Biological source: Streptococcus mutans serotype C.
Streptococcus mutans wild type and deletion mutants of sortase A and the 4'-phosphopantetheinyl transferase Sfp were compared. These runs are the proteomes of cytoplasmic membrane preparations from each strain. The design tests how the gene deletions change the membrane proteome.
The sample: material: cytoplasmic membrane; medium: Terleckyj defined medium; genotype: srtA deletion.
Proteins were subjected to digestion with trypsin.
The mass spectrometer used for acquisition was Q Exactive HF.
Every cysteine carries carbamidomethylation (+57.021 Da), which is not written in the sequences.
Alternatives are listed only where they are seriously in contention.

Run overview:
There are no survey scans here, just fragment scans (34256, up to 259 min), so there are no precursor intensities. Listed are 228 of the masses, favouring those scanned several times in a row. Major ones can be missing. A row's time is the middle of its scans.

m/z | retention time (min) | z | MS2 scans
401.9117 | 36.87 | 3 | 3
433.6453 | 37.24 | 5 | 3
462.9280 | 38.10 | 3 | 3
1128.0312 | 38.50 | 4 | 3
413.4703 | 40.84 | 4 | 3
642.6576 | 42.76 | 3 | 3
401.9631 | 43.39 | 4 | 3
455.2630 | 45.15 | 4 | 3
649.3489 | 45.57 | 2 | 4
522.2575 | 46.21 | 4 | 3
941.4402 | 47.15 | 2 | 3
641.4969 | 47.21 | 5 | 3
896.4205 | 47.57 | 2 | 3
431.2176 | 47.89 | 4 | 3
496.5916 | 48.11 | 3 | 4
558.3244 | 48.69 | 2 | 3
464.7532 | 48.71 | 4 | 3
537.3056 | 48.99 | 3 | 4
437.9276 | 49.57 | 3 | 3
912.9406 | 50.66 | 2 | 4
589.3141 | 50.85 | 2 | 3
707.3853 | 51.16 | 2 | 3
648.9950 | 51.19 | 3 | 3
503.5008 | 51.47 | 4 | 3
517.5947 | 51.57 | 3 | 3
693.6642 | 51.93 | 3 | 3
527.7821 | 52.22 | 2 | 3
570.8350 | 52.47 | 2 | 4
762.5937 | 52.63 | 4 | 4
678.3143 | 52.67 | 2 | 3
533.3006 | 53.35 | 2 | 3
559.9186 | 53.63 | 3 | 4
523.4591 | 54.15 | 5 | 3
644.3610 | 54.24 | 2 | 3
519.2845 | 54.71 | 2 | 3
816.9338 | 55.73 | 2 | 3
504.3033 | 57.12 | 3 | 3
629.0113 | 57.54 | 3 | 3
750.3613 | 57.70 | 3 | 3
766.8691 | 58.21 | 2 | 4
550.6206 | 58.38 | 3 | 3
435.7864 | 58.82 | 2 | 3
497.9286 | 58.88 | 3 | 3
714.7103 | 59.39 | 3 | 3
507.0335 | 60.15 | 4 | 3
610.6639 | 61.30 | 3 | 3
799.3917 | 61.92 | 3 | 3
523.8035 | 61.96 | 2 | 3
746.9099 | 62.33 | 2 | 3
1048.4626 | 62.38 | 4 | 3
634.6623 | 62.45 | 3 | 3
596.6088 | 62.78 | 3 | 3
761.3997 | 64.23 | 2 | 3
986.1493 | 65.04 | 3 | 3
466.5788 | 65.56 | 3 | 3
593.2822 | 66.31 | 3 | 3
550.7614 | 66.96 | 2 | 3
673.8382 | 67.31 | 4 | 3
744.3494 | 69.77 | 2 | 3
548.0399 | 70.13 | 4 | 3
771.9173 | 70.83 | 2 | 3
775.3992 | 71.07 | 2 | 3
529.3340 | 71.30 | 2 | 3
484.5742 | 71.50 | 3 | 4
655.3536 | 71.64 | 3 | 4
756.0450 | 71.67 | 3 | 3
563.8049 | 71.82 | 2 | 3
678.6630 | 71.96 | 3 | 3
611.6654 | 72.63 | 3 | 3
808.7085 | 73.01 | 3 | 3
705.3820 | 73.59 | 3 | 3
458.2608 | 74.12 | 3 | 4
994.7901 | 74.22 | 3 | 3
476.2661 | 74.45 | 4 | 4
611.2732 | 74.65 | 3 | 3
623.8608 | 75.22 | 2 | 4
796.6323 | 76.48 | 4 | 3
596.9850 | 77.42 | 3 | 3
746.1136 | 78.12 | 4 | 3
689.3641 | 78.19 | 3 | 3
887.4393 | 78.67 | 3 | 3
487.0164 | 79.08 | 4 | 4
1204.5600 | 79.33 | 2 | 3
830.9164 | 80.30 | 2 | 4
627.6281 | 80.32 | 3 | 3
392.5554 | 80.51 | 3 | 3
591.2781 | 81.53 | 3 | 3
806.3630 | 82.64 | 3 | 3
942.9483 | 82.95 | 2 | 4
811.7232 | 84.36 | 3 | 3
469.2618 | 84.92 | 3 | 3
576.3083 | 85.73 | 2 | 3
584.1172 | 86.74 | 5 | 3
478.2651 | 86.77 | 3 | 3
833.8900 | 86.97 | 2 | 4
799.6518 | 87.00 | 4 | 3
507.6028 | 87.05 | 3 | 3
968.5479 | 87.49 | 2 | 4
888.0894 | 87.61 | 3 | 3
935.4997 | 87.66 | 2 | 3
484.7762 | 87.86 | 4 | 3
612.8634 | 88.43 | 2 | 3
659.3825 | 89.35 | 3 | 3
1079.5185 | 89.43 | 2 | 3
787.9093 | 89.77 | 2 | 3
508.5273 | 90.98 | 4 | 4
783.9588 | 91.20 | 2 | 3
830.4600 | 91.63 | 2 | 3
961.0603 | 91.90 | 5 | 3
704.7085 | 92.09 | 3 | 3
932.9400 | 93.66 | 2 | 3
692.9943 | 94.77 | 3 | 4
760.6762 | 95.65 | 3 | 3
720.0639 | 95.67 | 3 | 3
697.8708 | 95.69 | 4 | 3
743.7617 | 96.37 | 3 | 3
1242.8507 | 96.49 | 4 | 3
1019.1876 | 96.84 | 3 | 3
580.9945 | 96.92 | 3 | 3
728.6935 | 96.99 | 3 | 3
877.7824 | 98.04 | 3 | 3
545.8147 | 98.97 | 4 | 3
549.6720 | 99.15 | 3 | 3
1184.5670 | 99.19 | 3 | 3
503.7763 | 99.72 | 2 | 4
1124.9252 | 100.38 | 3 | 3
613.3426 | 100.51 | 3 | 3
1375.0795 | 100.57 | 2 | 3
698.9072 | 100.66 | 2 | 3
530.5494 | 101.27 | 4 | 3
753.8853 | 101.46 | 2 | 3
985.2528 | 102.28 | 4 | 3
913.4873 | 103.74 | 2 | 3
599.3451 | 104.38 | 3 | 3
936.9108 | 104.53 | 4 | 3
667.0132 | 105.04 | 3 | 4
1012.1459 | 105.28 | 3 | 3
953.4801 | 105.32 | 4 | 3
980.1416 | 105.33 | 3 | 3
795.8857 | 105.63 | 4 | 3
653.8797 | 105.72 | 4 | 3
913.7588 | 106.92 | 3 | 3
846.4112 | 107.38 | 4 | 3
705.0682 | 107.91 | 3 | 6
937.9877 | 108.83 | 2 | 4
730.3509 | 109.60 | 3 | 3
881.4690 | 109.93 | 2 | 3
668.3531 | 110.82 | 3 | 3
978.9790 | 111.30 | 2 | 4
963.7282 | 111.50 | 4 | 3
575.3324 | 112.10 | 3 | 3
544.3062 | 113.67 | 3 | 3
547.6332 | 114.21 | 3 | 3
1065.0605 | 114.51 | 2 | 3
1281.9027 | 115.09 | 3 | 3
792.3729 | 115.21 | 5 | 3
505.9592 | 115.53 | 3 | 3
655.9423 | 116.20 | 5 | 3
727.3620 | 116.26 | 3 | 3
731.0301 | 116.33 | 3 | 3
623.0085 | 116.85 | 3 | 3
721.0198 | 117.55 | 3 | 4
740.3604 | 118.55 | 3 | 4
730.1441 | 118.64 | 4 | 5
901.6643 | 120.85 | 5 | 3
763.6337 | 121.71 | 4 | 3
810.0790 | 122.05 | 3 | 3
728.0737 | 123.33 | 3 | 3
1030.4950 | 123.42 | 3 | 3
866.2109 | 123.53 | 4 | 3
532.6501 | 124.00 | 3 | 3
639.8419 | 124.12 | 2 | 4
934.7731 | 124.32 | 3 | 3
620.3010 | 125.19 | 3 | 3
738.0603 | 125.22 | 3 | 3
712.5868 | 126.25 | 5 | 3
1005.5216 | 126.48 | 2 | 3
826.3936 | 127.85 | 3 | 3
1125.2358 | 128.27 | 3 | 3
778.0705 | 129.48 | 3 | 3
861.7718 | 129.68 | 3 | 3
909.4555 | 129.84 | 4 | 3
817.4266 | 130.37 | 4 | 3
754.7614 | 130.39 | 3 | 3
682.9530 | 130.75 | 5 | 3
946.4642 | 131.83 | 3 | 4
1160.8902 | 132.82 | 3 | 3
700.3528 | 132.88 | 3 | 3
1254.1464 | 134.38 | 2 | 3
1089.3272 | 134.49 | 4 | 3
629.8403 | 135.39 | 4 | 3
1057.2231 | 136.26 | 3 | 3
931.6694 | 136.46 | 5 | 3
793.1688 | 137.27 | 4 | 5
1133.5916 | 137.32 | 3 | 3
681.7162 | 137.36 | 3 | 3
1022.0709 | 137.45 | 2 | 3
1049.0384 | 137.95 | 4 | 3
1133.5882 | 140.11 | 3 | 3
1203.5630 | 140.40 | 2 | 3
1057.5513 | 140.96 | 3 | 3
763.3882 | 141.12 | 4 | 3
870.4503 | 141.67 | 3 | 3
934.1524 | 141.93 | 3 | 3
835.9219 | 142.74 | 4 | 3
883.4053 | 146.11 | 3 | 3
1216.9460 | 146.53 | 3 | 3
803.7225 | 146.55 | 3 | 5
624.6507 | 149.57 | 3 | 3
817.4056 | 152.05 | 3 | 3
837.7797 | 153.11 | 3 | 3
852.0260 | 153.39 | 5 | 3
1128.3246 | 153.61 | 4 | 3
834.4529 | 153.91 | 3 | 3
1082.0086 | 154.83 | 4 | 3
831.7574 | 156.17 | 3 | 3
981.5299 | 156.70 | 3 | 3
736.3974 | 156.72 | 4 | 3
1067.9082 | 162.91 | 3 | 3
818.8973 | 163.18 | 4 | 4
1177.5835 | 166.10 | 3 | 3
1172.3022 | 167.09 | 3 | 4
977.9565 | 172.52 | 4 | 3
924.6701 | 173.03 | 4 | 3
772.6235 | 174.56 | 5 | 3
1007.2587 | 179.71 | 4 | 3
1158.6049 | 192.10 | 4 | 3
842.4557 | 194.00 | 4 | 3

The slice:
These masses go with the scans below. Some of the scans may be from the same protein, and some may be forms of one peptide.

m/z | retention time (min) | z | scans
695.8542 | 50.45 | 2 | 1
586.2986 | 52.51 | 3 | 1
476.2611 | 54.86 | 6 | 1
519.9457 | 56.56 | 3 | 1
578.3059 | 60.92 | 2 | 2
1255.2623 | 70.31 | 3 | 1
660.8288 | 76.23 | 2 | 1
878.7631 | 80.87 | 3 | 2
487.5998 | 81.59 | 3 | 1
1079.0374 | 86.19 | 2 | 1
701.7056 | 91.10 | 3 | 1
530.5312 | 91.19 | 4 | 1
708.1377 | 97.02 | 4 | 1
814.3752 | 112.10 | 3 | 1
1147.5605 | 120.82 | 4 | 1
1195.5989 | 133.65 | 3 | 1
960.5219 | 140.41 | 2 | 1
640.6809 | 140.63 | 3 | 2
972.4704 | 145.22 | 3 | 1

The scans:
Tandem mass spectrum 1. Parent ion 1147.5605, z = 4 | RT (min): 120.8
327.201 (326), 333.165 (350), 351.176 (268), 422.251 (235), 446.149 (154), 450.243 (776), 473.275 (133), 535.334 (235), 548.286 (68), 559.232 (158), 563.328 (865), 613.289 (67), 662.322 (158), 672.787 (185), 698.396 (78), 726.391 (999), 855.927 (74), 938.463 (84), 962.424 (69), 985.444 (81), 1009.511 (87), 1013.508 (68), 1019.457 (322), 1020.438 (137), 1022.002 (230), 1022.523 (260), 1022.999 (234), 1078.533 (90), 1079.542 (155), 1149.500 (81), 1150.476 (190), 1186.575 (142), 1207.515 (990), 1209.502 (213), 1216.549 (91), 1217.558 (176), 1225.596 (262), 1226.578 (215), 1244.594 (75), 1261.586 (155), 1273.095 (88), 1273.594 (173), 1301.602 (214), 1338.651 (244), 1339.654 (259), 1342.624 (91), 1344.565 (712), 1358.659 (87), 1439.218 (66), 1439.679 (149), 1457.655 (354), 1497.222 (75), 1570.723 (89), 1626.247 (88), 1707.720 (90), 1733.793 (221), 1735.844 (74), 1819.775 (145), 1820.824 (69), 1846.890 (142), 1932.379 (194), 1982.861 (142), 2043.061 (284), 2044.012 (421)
Proposed peptide: HVNVIYPDASEIKEDYINDTDIPVLYLLHGMGGNENSWQK (0.99)
Peak identities: 548.286 y4 | 662.322 y5 | 962.424 y8 | 1019.457 y9 | 1150.476 y10 | 1207.515 y11 | 1344.565 y12 | 672.787 y12++ | 1457.655 y13 | 1570.723 y14 | 1733.793 y15 | 1846.890 y16 | 1022.002 y18++ | 1078.533 y19++ | 1186.575 y21++ | 1439.218 y25++ | 351.176 b3 | 450.243 b4 | 563.328 b5 | 726.391 b6 | 938.463 b8 | 1009.511 b9 | 1225.596 b11 | 613.289 b11++ | 1338.651 b12 | 855.927 b15++ | 1216.549 b21++ | 1273.095 b22++ | 1013.508 y18-NH3++ | 333.165 b3-H2O | 422.251 a4 | 535.334 a5 | 698.396 a6 | 327.201 int(NVI) | 446.149 int(NDTD) | 473.275 int(VIYP) | 1273.594 b22++ 13C | 1339.654 b12 13C

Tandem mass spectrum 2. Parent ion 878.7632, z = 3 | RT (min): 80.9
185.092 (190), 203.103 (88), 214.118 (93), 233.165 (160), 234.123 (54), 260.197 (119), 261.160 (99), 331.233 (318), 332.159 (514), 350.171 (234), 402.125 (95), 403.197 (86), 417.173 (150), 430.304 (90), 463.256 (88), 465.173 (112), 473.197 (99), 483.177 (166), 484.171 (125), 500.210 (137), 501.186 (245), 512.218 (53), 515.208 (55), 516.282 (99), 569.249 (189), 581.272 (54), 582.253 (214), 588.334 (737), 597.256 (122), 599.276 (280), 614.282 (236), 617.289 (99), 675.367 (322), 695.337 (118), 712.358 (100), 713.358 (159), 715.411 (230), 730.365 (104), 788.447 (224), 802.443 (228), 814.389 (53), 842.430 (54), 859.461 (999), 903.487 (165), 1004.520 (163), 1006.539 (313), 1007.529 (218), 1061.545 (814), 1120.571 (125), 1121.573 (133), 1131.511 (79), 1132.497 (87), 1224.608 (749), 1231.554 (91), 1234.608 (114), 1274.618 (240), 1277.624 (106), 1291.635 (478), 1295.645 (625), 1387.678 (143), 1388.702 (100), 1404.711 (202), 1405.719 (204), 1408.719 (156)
Proposed peptide: GSSNATVLGDDNVIGNNFGSGNNVAIK (0.99)
Peak identities: 260.197 y2 | 331.233 y3 | 430.304 y4 | 715.411 y7 | 802.443 y8 | 859.461 y9 | 1006.539 y10 | 1120.571 y11 | 1234.608 y12 | 1291.635 y13 | 1404.711 y14 | 417.173 b5 | 617.289 b7 | 730.365 b8 | 1131.511 b12 | 842.430 y9-NH3 | 1274.618 y13-NH3 | 1387.678 y14-NH3 | 500.210 b6-H2O | 501.186 b6-NH3 | 599.276 b7-H2O | 712.358 b8-H2O | 713.358 b8-NH3 | 402.125 int(GDDN) | 1121.573 y11 13C | 1405.719 y14 13C
Apparently also in the isolation window: TTFIAYGTDLSPSGLSK/2 at m/z 879.45, with 203.103 b2 | 350.171 b3 | 463.256 b4 | 588.334 y6 | 675.367 y7 | 788.447 y8 | 1004.520 y10 | 1061.545 y11 | 1224.608 y12 | 1295.645 y13

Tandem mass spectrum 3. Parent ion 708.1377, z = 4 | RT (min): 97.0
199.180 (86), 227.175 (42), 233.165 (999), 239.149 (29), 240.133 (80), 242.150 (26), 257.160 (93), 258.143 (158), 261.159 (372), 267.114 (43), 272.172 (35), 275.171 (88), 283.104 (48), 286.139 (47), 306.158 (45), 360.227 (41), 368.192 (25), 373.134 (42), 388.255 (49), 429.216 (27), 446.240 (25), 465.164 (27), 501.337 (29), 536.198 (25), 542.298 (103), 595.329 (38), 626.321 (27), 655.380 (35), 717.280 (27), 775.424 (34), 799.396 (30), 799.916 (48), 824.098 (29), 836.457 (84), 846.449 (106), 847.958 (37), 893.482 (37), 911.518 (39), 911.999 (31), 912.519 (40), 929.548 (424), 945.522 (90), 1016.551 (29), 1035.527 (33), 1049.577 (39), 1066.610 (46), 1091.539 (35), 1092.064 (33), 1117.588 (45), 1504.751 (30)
Proposed peptide: FIVADADYLKEQGVTLHPSMLLIQK (0.90)
Peak identities: 275.171 y2 | 388.255 y3 | 501.337 y4 | 929.548 y8 | 1066.610 y9 | 911.518 y16++ | 1049.577 y18++ | 824.098 y22+++ | 261.159 b2 | 360.227 b3 | 257.160 y2-H2O | 258.143 y2-NH3 | 912.519 y8-NH3 | 233.165 a2 | 199.180 int(LL-CO) | 227.175 int(LL) | 242.150 int(IQ) | 286.139 int(VAD) | 373.134 int(ADAD) | 429.216 int(PSML) | 465.164 int(DADY) | 542.298 int(PSMLL) | 655.380 int(PSMLLI)

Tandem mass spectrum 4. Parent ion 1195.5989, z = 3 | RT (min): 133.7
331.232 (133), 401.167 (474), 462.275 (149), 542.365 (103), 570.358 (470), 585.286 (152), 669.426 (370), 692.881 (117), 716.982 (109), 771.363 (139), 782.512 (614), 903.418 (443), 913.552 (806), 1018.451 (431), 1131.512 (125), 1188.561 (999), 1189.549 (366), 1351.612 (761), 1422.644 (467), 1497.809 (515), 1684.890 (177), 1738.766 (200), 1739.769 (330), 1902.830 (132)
Proposed peptide: KTNLIVIMPSTDLAWYTNTAYGLDYYDMIAK (0.90)
Peak identities: 331.232 y3 | 462.275 y4 | 903.418 y7 | 1018.451 y8 | 1131.512 y9 | 1188.561 y10 | 1351.612 y11 | 1422.644 y12 | 1738.766 y15 | 570.358 b5 | 669.426 b6 | 782.512 b7 | 913.552 b8 | 1497.809 b14 | 542.365 a5 | 401.167 int(PSTD) | 585.286 int(PSTDLA) | 1739.769 y15 13C

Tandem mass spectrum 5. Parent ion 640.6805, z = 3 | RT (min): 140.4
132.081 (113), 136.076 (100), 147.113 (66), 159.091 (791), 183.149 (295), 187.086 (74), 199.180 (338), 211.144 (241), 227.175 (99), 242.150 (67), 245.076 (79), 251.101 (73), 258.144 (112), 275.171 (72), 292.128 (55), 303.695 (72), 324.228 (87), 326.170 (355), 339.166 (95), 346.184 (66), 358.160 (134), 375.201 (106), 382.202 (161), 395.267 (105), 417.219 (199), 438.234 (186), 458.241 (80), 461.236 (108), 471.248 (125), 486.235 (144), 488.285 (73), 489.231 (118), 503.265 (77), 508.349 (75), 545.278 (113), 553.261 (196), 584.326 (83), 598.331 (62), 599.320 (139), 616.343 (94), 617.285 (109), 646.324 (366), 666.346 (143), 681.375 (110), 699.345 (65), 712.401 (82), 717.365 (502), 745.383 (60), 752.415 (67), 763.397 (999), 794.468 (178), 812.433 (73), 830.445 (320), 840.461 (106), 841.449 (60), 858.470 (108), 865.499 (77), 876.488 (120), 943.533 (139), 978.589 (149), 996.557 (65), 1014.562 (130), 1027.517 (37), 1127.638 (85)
Proposed peptide: QLNFLLEWLPIDYQK (0.99)
Peak identities: 147.113 y1 | 275.171 y2 | 438.234 y3 | 553.261 y4 | 666.346 y5 | 763.397 y6 | 382.202 y6++ | 876.488 y7 | 242.150 b2 | 503.265 b4 | 616.343 b5 | 858.470 b7 | 258.144 y2-NH3 | 745.383 y6-H2O | 339.166 b3-NH3 | 486.235 b4-NH3 | 598.331 b5-H2O | 599.320 b5-NH3 | 712.401 b6-NH3 | 840.461 b7-H2O | 841.449 b7-NH3 | 1027.517 b8-NH3 | 183.149 int(LP-CO) | 211.144 int(LP) | 292.128 int(YQ) | 324.228 int(LPI) | 326.170 int(PID) | 375.201 int(LNF) | 488.285 int(LNFL) | 489.231 int(PIDY) | 136.076 imm Y | 159.091 imm W
Apparently also in the isolation window: LIDELPIIALLATQANGR/3 at m/z 641.04, with 227.175 b2 | 346.184 y3 | 417.219 y4 | 471.248 b4 | 545.278 y5 | 584.326 b5 | 646.324 y6 | 717.365 y7 | 794.468 b7 | 830.445 y8 | 943.533 y9 | 978.589 b9 | 1014.562 y10

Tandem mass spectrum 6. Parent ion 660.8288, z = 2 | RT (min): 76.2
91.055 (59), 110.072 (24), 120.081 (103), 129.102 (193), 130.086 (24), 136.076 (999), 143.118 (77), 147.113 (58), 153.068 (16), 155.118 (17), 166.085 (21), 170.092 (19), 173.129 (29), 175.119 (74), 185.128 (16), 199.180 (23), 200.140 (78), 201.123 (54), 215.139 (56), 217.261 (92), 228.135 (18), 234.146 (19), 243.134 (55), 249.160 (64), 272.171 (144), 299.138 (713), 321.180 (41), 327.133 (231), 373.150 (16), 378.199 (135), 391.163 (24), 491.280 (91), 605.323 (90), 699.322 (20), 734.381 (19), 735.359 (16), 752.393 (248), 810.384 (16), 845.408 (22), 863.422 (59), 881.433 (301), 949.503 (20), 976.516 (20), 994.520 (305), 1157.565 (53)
Proposed peptide: YYIEFNLGSSK (0.99)
Peak identities: 147.113 y1 | 234.146 y2 | 321.180 y3 | 378.199 y4 | 491.280 y5 | 605.323 y6 | 752.393 y7 | 881.433 y8 | 994.520 y9 | 1157.565 y10 | 327.133 b2 | 129.102 y1-H2O | 130.086 y1-NH3 | 734.381 y7-H2O | 735.359 y7-NH3 | 863.422 y8-H2O | 976.516 y9-H2O | 299.138 a2 | 200.140 int(NL-CO) | 215.139 int(IE-CO) | 228.135 int(NL) | 243.134 int(IE) | 373.150 int(EFN-H2O) | 391.163 int(EFN) | 120.081 imm F | 136.076 imm Y

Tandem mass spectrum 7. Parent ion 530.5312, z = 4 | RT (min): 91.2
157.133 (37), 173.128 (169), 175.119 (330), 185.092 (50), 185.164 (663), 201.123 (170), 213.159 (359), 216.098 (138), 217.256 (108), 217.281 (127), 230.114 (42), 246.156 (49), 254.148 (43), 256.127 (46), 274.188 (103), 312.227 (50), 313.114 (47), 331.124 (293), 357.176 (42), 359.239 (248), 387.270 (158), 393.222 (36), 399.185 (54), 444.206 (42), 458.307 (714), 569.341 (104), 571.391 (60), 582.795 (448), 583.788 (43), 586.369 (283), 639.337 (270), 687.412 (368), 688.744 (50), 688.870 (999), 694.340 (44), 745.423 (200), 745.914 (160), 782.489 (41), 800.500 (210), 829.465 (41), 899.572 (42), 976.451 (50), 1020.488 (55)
Proposed peptide: TNDIAGDGTTTATVLTQAIVR via the M+1 peak (0.90)
Peak identities: 175.119 y1 | 274.188 y2 | 387.270 y3 | 458.307 y4 | 586.369 y5 | 687.412 y6 | 800.500 y7 | 899.572 y8 | 216.098 b2 | 331.124 b3 | 444.206 b4 | 569.341 y5-NH3 | 782.489 y7-H2O | 313.114 b3-H2O | 357.176 int(DIAG)

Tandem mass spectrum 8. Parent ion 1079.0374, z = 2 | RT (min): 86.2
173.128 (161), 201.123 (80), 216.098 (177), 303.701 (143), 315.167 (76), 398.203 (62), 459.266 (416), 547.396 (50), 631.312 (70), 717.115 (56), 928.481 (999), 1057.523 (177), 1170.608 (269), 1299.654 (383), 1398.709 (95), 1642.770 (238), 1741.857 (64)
Proposed peptide: unassigned

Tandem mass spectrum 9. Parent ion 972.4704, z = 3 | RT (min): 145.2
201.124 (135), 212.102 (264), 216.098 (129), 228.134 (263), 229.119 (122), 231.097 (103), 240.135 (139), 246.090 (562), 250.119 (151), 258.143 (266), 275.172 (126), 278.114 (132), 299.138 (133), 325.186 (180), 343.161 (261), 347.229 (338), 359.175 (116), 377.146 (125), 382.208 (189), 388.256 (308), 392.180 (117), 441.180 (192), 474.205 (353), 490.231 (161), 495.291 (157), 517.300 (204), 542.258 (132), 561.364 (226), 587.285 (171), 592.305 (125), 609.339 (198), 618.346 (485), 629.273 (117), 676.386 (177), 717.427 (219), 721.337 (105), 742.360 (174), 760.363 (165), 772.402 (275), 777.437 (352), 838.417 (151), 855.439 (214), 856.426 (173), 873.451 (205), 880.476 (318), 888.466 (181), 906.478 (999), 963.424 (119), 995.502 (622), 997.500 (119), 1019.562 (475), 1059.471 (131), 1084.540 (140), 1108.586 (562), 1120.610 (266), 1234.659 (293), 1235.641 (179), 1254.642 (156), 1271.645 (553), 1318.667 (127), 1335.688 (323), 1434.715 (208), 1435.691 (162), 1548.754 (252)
Proposed peptide: MNLDLFNDLFNNETNTIETDTLSIK (0.99)
Peak identities: 347.229 y3 | 561.364 y5 | 676.386 y6 | 777.437 y7 | 906.478 y8 | 1019.562 y9 | 1120.610 y10 | 1234.659 y11 | 1335.688 y12 | 246.090 b2 | 359.175 b3 | 474.205 b4 | 587.285 b5 | 963.424 b8 | 888.466 y8-H2O | 1318.667 y12-NH3 | 1059.471 b9-NH3 | 343.161 int(NLD) | 377.146 int(FND) | 490.231 int(DLFN)

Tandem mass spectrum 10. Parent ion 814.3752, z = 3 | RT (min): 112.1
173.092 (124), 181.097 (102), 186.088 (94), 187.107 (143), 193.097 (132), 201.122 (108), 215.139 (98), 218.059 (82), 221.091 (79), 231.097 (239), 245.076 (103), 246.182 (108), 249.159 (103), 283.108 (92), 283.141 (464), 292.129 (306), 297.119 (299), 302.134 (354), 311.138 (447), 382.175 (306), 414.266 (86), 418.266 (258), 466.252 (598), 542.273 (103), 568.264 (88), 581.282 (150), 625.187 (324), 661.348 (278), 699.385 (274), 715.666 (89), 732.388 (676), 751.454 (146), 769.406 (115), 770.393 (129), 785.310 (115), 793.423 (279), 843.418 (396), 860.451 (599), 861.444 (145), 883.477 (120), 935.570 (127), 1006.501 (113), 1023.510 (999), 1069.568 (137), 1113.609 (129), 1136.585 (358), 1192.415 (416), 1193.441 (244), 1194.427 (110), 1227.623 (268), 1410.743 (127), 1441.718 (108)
Proposed peptide: FYAWCGYEDILYQANETAVK (0.99)
Peak identities: 246.182 y2 | 418.266 y4 | 661.348 y6 | 732.388 y7 | 860.451 y8 | 1023.510 y9 | 1136.585 y10 | 311.138 b2 | 382.175 b3 | 568.264 b4 | 785.310 b6 | 201.122 y4-NH3++ | 843.418 y8-NH3 | 1006.501 y9-NH3 | 283.141 a2 | 173.092 int(TA) | 186.088 int(AN) | 193.097 int(GY-CO) | 218.059 int(CG) | 221.091 int(GY) | 231.097 int(ET) | 245.076 int(ED) | 292.129 int(YQ) | 302.134 int(ETA)

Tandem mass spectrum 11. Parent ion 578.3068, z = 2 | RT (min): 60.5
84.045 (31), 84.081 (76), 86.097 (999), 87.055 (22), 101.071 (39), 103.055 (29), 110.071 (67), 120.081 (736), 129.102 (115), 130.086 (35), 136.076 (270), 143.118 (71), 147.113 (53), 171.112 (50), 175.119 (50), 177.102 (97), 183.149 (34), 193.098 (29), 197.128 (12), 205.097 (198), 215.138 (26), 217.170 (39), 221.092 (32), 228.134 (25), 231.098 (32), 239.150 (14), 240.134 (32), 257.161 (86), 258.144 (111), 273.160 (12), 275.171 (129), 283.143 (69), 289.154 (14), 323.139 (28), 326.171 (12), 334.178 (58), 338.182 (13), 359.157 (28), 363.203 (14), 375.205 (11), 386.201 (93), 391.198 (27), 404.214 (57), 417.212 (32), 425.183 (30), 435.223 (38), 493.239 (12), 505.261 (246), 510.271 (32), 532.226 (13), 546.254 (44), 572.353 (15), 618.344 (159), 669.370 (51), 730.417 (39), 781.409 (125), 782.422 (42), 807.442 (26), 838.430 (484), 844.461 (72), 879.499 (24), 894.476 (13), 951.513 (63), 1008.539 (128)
Proposed peptide: FGIGYITEQK (0.99)
Peak identities: 147.113 y1 | 275.171 y2 | 404.214 y3 | 505.261 y4 | 618.344 y5 | 781.409 y6 | 838.430 y7 | 951.513 y8 | 1008.539 y9 | 205.097 b2 | 375.205 b4 | 129.102 y1-H2O | 130.086 y1-NH3 | 257.161 y2-H2O | 258.144 y2-NH3 | 386.201 y3-H2O | 177.102 a2 | 143.118 int(GI-CO) | 171.112 int(GI) | 193.098 int(GY-CO) | 197.128 int(IT-H2O) | 215.138 int(IT) | 221.092 int(GY) | 228.134 int(GIG) | 231.098 int(TE) | 334.178 int(IGY) | 359.157 int(TEQ) | 391.198 int(GIGY) | 435.223 int(GYIT) | 84.045 imm E-H2O | 84.081 imm K-NH3 | 86.097 imm L/I | 101.071 imm Q | 120.081 imm F | 136.076 imm Y

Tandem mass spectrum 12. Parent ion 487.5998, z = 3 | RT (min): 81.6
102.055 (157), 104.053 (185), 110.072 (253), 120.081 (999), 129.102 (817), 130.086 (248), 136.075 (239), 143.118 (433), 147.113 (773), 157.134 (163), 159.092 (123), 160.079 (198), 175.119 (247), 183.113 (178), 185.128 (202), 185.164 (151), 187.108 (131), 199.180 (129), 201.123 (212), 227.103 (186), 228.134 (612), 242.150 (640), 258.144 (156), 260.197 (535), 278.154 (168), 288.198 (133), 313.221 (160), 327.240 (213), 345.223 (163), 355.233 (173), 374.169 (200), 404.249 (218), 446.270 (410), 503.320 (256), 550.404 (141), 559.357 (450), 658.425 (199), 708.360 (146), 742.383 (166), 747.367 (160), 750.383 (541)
Proposed peptide: IAGIIENPEFVMK (0.99)
Peak identities: 147.113 y1 | 278.154 y2 | 750.383 y6 | 185.128 b2 | 242.150 b3 | 355.233 b4 | 129.102 y1-H2O | 130.086 y1-NH3 | 157.134 a2 | 327.240 a4 | 374.169 int(PEF) | 102.055 imm E | 104.053 imm M | 120.081 imm F

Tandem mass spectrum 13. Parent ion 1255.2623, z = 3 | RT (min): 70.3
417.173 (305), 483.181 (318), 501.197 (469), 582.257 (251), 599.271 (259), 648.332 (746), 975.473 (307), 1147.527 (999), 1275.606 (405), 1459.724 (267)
Proposed peptide: GSSNATVLGDDNVIGNNFGSGN(+0.98)NVAIKGDNNVNSNSVK (0.10) or GSSNATVLGDDN(+0.98)VIGNNFGSGNNVAIKGDNNVNSNSVK (0.10) or GSSNATVLGDDNVIGN(+0.98)NFGSGNNVAIKGDNNVNSNSVK (0.10) or GSSNATVLGDDNVIGNN(+0.98)FGSGNNVAIKGDNNVNSNSVK (0.10) or anything else (0.60)
Peak identities for the first candidate: 648.332 y6 | 975.473 y9 | 1147.527 y11 | 1275.606 y12 | 1459.724 y14 | 417.173 b5 | 501.197 b6-NH3 | 599.271 b7-H2O

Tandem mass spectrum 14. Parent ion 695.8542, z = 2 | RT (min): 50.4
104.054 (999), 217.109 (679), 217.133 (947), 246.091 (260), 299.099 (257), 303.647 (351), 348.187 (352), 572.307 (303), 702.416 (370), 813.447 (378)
Proposed peptide: MNDSIQIQINSK (0.90)
Peak identities: 348.187 y3 | 702.416 y6 | 246.091 b2 | 572.307 y5-NH3 | 813.447 y7-NH3 | 104.054 imm M

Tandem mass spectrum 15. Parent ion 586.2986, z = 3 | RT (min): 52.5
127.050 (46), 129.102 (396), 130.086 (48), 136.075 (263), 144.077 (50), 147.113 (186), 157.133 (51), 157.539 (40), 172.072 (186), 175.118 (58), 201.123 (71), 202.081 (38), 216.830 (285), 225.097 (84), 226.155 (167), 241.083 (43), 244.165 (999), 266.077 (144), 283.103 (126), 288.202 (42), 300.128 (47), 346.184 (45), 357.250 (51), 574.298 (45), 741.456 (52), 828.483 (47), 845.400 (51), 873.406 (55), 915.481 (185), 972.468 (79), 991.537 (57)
Proposed peptide: NGQELSHYSN(+0.98)GIVIPK (0.90)
Peak identities: 147.113 y1 | 244.165 y2 | 357.250 y3 | 741.456 y7 | 828.483 y8 | 991.537 y9 | 172.072 b2 | 300.128 b3 | 129.102 y1-H2O | 130.086 y1-NH3 | 226.155 y2-H2O | 283.103 b3-NH3 | 144.077 a2 | 201.123 int(LS) | 225.097 int(SH) | 136.075 imm Y

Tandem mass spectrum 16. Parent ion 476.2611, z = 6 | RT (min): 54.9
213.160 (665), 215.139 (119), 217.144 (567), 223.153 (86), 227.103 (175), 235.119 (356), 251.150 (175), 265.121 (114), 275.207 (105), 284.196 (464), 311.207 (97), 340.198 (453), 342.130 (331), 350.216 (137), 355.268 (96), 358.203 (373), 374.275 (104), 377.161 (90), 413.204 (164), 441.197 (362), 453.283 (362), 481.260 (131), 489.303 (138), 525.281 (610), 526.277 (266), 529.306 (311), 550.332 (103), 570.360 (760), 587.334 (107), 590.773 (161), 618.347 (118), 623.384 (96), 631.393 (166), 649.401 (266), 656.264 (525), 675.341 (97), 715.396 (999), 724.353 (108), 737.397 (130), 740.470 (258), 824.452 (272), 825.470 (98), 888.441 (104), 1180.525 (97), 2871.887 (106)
Proposed peptide: VVLHSIVPVGRDPHEYEPLPEDVKK (0.90)
Peak identities: 275.207 y2 | 374.275 y3 | 489.303 y4 | 618.347 y5 | 715.396 y6 | 358.203 y6++ | 649.401 b6 | 631.393 b6-H2O | 570.360 b11-H2O++ | 342.130 int(PED) | 350.216 int(VLH) | 441.197 int(PEDV) | 525.281 int(PVGRD) | 656.264 int(PHEYE)

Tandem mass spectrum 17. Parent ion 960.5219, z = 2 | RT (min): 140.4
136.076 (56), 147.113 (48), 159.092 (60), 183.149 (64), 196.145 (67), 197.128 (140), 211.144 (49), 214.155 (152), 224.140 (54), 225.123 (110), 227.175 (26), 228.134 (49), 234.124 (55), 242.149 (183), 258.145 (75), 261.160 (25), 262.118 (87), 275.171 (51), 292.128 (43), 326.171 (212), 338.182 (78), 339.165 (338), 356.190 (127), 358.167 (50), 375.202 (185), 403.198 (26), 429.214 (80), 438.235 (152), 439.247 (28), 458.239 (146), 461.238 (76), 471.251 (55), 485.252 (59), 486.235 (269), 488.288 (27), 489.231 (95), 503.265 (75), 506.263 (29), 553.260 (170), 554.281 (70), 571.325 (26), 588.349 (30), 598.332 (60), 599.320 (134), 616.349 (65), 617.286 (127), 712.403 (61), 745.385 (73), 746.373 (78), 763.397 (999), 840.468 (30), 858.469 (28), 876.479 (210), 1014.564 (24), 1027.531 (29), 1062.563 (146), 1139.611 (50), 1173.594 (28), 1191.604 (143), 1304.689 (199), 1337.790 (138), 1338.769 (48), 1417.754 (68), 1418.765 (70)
Same neutral mass as scan 5, in a different charge state and at about the same time. The peaks in common include scan 5's b5, b7, y1, y2, y3, y4, y6 and y7.
Proposed peptide: QLNFLLEWLPIDYQK (0.90)
Peak identities: 147.113 y1 | 275.171 y2 | 438.235 y3 | 553.260 y4 | 763.397 y6 | 876.479 y7 | 1062.563 y8 | 1191.604 y9 | 1304.689 y10 | 1417.754 y11 | 242.149 b2 | 356.190 b3 | 503.265 b4 | 616.349 b5 | 858.469 b7 | 258.145 y2-NH3 | 745.385 y6-H2O | 746.373 y6-NH3 | 1173.594 y9-H2O | 224.140 b2-H2O | 225.123 b2-NH3 | 338.182 b3-H2O | 339.165 b3-NH3 | 485.252 b4-H2O | 486.235 b4-NH3 | 598.332 b5-H2O | 599.320 b5-NH3 | 712.403 b6-NH3 | 840.468 b7-H2O | 1027.531 b8-NH3 | 1139.611 b9-H2O | 214.155 a2 | 588.349 a5 | 183.149 int(LP-CO) | 211.144 int(LP) | 227.175 int(LL) | 228.134 int(LN) | 234.124 int(NF-CO) | 261.160 int(FL) | 262.118 int(NF) | 292.128 int(YQ) | 326.171 int(PID) | 375.202 int(LNF) | 429.214 int(LEW) | 488.288 int(LNFL) | 489.231 int(PIDY) | 136.076 imm Y | 159.092 imm W | 1418.765 y11 13C

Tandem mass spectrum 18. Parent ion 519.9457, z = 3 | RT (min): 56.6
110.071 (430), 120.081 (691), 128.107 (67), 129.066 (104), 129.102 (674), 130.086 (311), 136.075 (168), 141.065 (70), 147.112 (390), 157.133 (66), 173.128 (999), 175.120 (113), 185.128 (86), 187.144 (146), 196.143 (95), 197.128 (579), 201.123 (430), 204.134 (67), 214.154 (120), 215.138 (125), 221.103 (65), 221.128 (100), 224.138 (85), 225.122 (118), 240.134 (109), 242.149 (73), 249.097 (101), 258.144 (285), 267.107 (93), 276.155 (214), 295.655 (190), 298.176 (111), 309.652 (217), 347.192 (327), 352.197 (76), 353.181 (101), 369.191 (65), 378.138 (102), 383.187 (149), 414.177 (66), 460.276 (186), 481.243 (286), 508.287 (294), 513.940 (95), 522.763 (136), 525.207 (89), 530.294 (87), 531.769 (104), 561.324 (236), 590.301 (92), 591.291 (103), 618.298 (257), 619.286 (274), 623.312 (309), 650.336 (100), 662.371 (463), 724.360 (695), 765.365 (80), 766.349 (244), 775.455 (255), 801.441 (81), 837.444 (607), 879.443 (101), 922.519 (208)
Proposed peptide: QLQEHFLTTLAEK (0.99)
Peak identities: 147.112 y1 | 276.155 y2 | 347.192 y3 | 460.276 y4 | 561.324 y5 | 662.371 y6 | 775.455 y7 | 922.519 y8 | 530.294 y9++ | 242.149 b2 | 129.102 y1-H2O | 130.086 y1-NH3 | 258.144 y2-H2O | 650.336 y11-NH3++ | 224.138 b2-H2O | 225.122 b2-NH3 | 352.197 b3-H2O | 353.181 b3-NH3 | 481.243 b4-H2O | 618.298 b5-H2O | 619.286 b5-NH3 | 309.652 b5-H2O++ | 765.365 b6-H2O | 766.349 b6-NH3 | 383.187 b6-H2O++ | 214.154 a2 | 513.940 p-H2O+++ | 157.133 int(LA-CO) | 185.128 int(LA) | 187.144 int(LT-CO) | 197.128 int(LT-H2O) | 215.138 int(LT) | 249.097 int(EH-H2O) | 267.107 int(EH) | 414.177 int(EHF) | 110.071 imm H | 120.081 imm F

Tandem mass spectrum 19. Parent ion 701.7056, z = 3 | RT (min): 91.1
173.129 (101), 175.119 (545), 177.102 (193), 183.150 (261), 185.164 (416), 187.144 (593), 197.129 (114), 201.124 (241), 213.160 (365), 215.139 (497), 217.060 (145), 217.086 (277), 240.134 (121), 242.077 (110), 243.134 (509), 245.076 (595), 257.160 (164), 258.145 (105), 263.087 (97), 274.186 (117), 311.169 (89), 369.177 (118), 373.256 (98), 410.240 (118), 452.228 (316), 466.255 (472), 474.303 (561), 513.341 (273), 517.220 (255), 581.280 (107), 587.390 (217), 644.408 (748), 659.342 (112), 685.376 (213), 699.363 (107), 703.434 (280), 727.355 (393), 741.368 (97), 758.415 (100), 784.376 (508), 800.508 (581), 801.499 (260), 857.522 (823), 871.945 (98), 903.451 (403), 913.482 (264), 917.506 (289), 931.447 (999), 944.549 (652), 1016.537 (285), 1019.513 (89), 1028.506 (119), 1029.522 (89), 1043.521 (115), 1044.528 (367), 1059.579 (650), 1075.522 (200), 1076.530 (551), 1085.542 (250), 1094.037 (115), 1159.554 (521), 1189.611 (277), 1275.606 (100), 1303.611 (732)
Proposed peptide: MDNRPIGFLDSGVGGLTVVR (0.99)
Peak identities: 175.119 y1 | 274.186 y2 | 373.256 y3 | 474.303 y4 | 587.390 y5 | 644.408 y6 | 800.508 y8 | 857.522 y9 | 944.549 y10 | 1059.579 y11 | 517.220 b4 | 727.355 b6 | 784.376 b7 | 931.447 b8 | 1044.528 b9 | 1159.554 b10 | 1303.611 b12 | 257.160 y2-NH3 | 699.363 a6 | 903.451 a8 | 1016.537 a9 | 173.129 int(TV-CO) | 187.144 int(LT-CO) | 197.129 int(LT-H2O) | 201.124 int(TV) | 215.139 int(LT)

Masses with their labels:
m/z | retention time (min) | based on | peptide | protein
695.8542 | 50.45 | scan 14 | MNDSIQIQINSK | ABC3 transporter permease C-terminal domain-containing protein (Q8DTH6)
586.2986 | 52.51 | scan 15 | NGQELSHYSN(+0.98)GIVIPK | ABC3 transporter permease C-terminal domain-containing protein (Q8DTH6)
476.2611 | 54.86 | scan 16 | VVLHSIVPVGRDPHEYEPLPEDVKK | sloC
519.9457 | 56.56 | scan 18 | QLQEHFLTTLAEK | Tributyrin esterase (Q8DTB4)
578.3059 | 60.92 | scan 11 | FGIGYITEQK | ABC3 transporter permease C-terminal domain-containing protein (Q8DTH6)
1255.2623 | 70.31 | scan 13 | GSSNATVLGDDNVIGNNFGSGN(+0.98)NVAIKGDNNVNSNSVK (only a guess) | DUF3137 domain-containing protein (A0AAX1K1G5), if the peptide is right
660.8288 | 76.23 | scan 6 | YYIEFNLGSSK | DUF3137 domain-containing protein (A0AAX1K1G5)
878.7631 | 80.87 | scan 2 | GSSNATVLGDDNVIGNNFGSGNNVAIK | DUF3137 domain-containing protein (A0AAX1K1G5)
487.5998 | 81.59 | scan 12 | IAGIIENPEFVMK | ABC3 transporter permease C-terminal domain-containing protein (Q8DTH6)
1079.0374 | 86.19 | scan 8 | unknown | -
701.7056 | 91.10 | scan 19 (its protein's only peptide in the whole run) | MDNRPIGFLDSGVGGLTVVR | murI (rests on one peptide)
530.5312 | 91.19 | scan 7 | TNDIAGDGTTTATVLTQAIVR via the M+1 peak | groEL
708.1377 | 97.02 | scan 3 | FIVADADYLKEQGVTLHPSMLLIQK | ABC3 transporter permease C-terminal domain-containing protein (Q8DTH6)
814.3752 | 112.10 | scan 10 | FYAWCGYEDILYQANETAVK | Tributyrin esterase (Q8DTB4)
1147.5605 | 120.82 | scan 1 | HVNVIYPDASEIKEDYINDTDIPVLYLLHGMGGNENSWQK | Tributyrin esterase (Q8DTB4)
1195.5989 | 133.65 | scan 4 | KTNLIVIMPSTDLAWYTNTAYGLDYYDMIAK | Tributyrin esterase (Q8DTB4)
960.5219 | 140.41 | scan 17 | QLNFLLEWLPIDYQK | Tributyrin esterase (Q8DTB4)
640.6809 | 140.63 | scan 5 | QLNFLLEWLPIDYQK | Tributyrin esterase (Q8DTB4)
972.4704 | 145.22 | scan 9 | MNLDLFNDLFNNETNTIETDTLSIK | DUF3137 domain-containing protein (A0AAX1K1G5)

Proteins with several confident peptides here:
- Scans 1, 4, 5, 10, 17 and 18: 5 peptides of Tributyrin esterase (SMU_1443c, Q8DTB4). These scans cover residues 18-57, 67-97, 180-192, 199-218 and 244-258 of its 263 residues.
- Scans 2, 6 and 9: 3 peptides of DUF3137 domain-containing protein (IGS65_007945, A0AAX1K1G5). These scans cover residues 1-25, 103-113 and 162-188 of its 291 residues. Scan 13 may belong here too.
- Scans 3, 11, 12, 14 and 15: 5 peptides of ABC3 transporter permease C-terminal domain-containing protein (SMU_1365c, Q8DTH6). These scans cover residues 146-157, 163-175, 188-197, 528-543 and 584-608 of its 781 residues.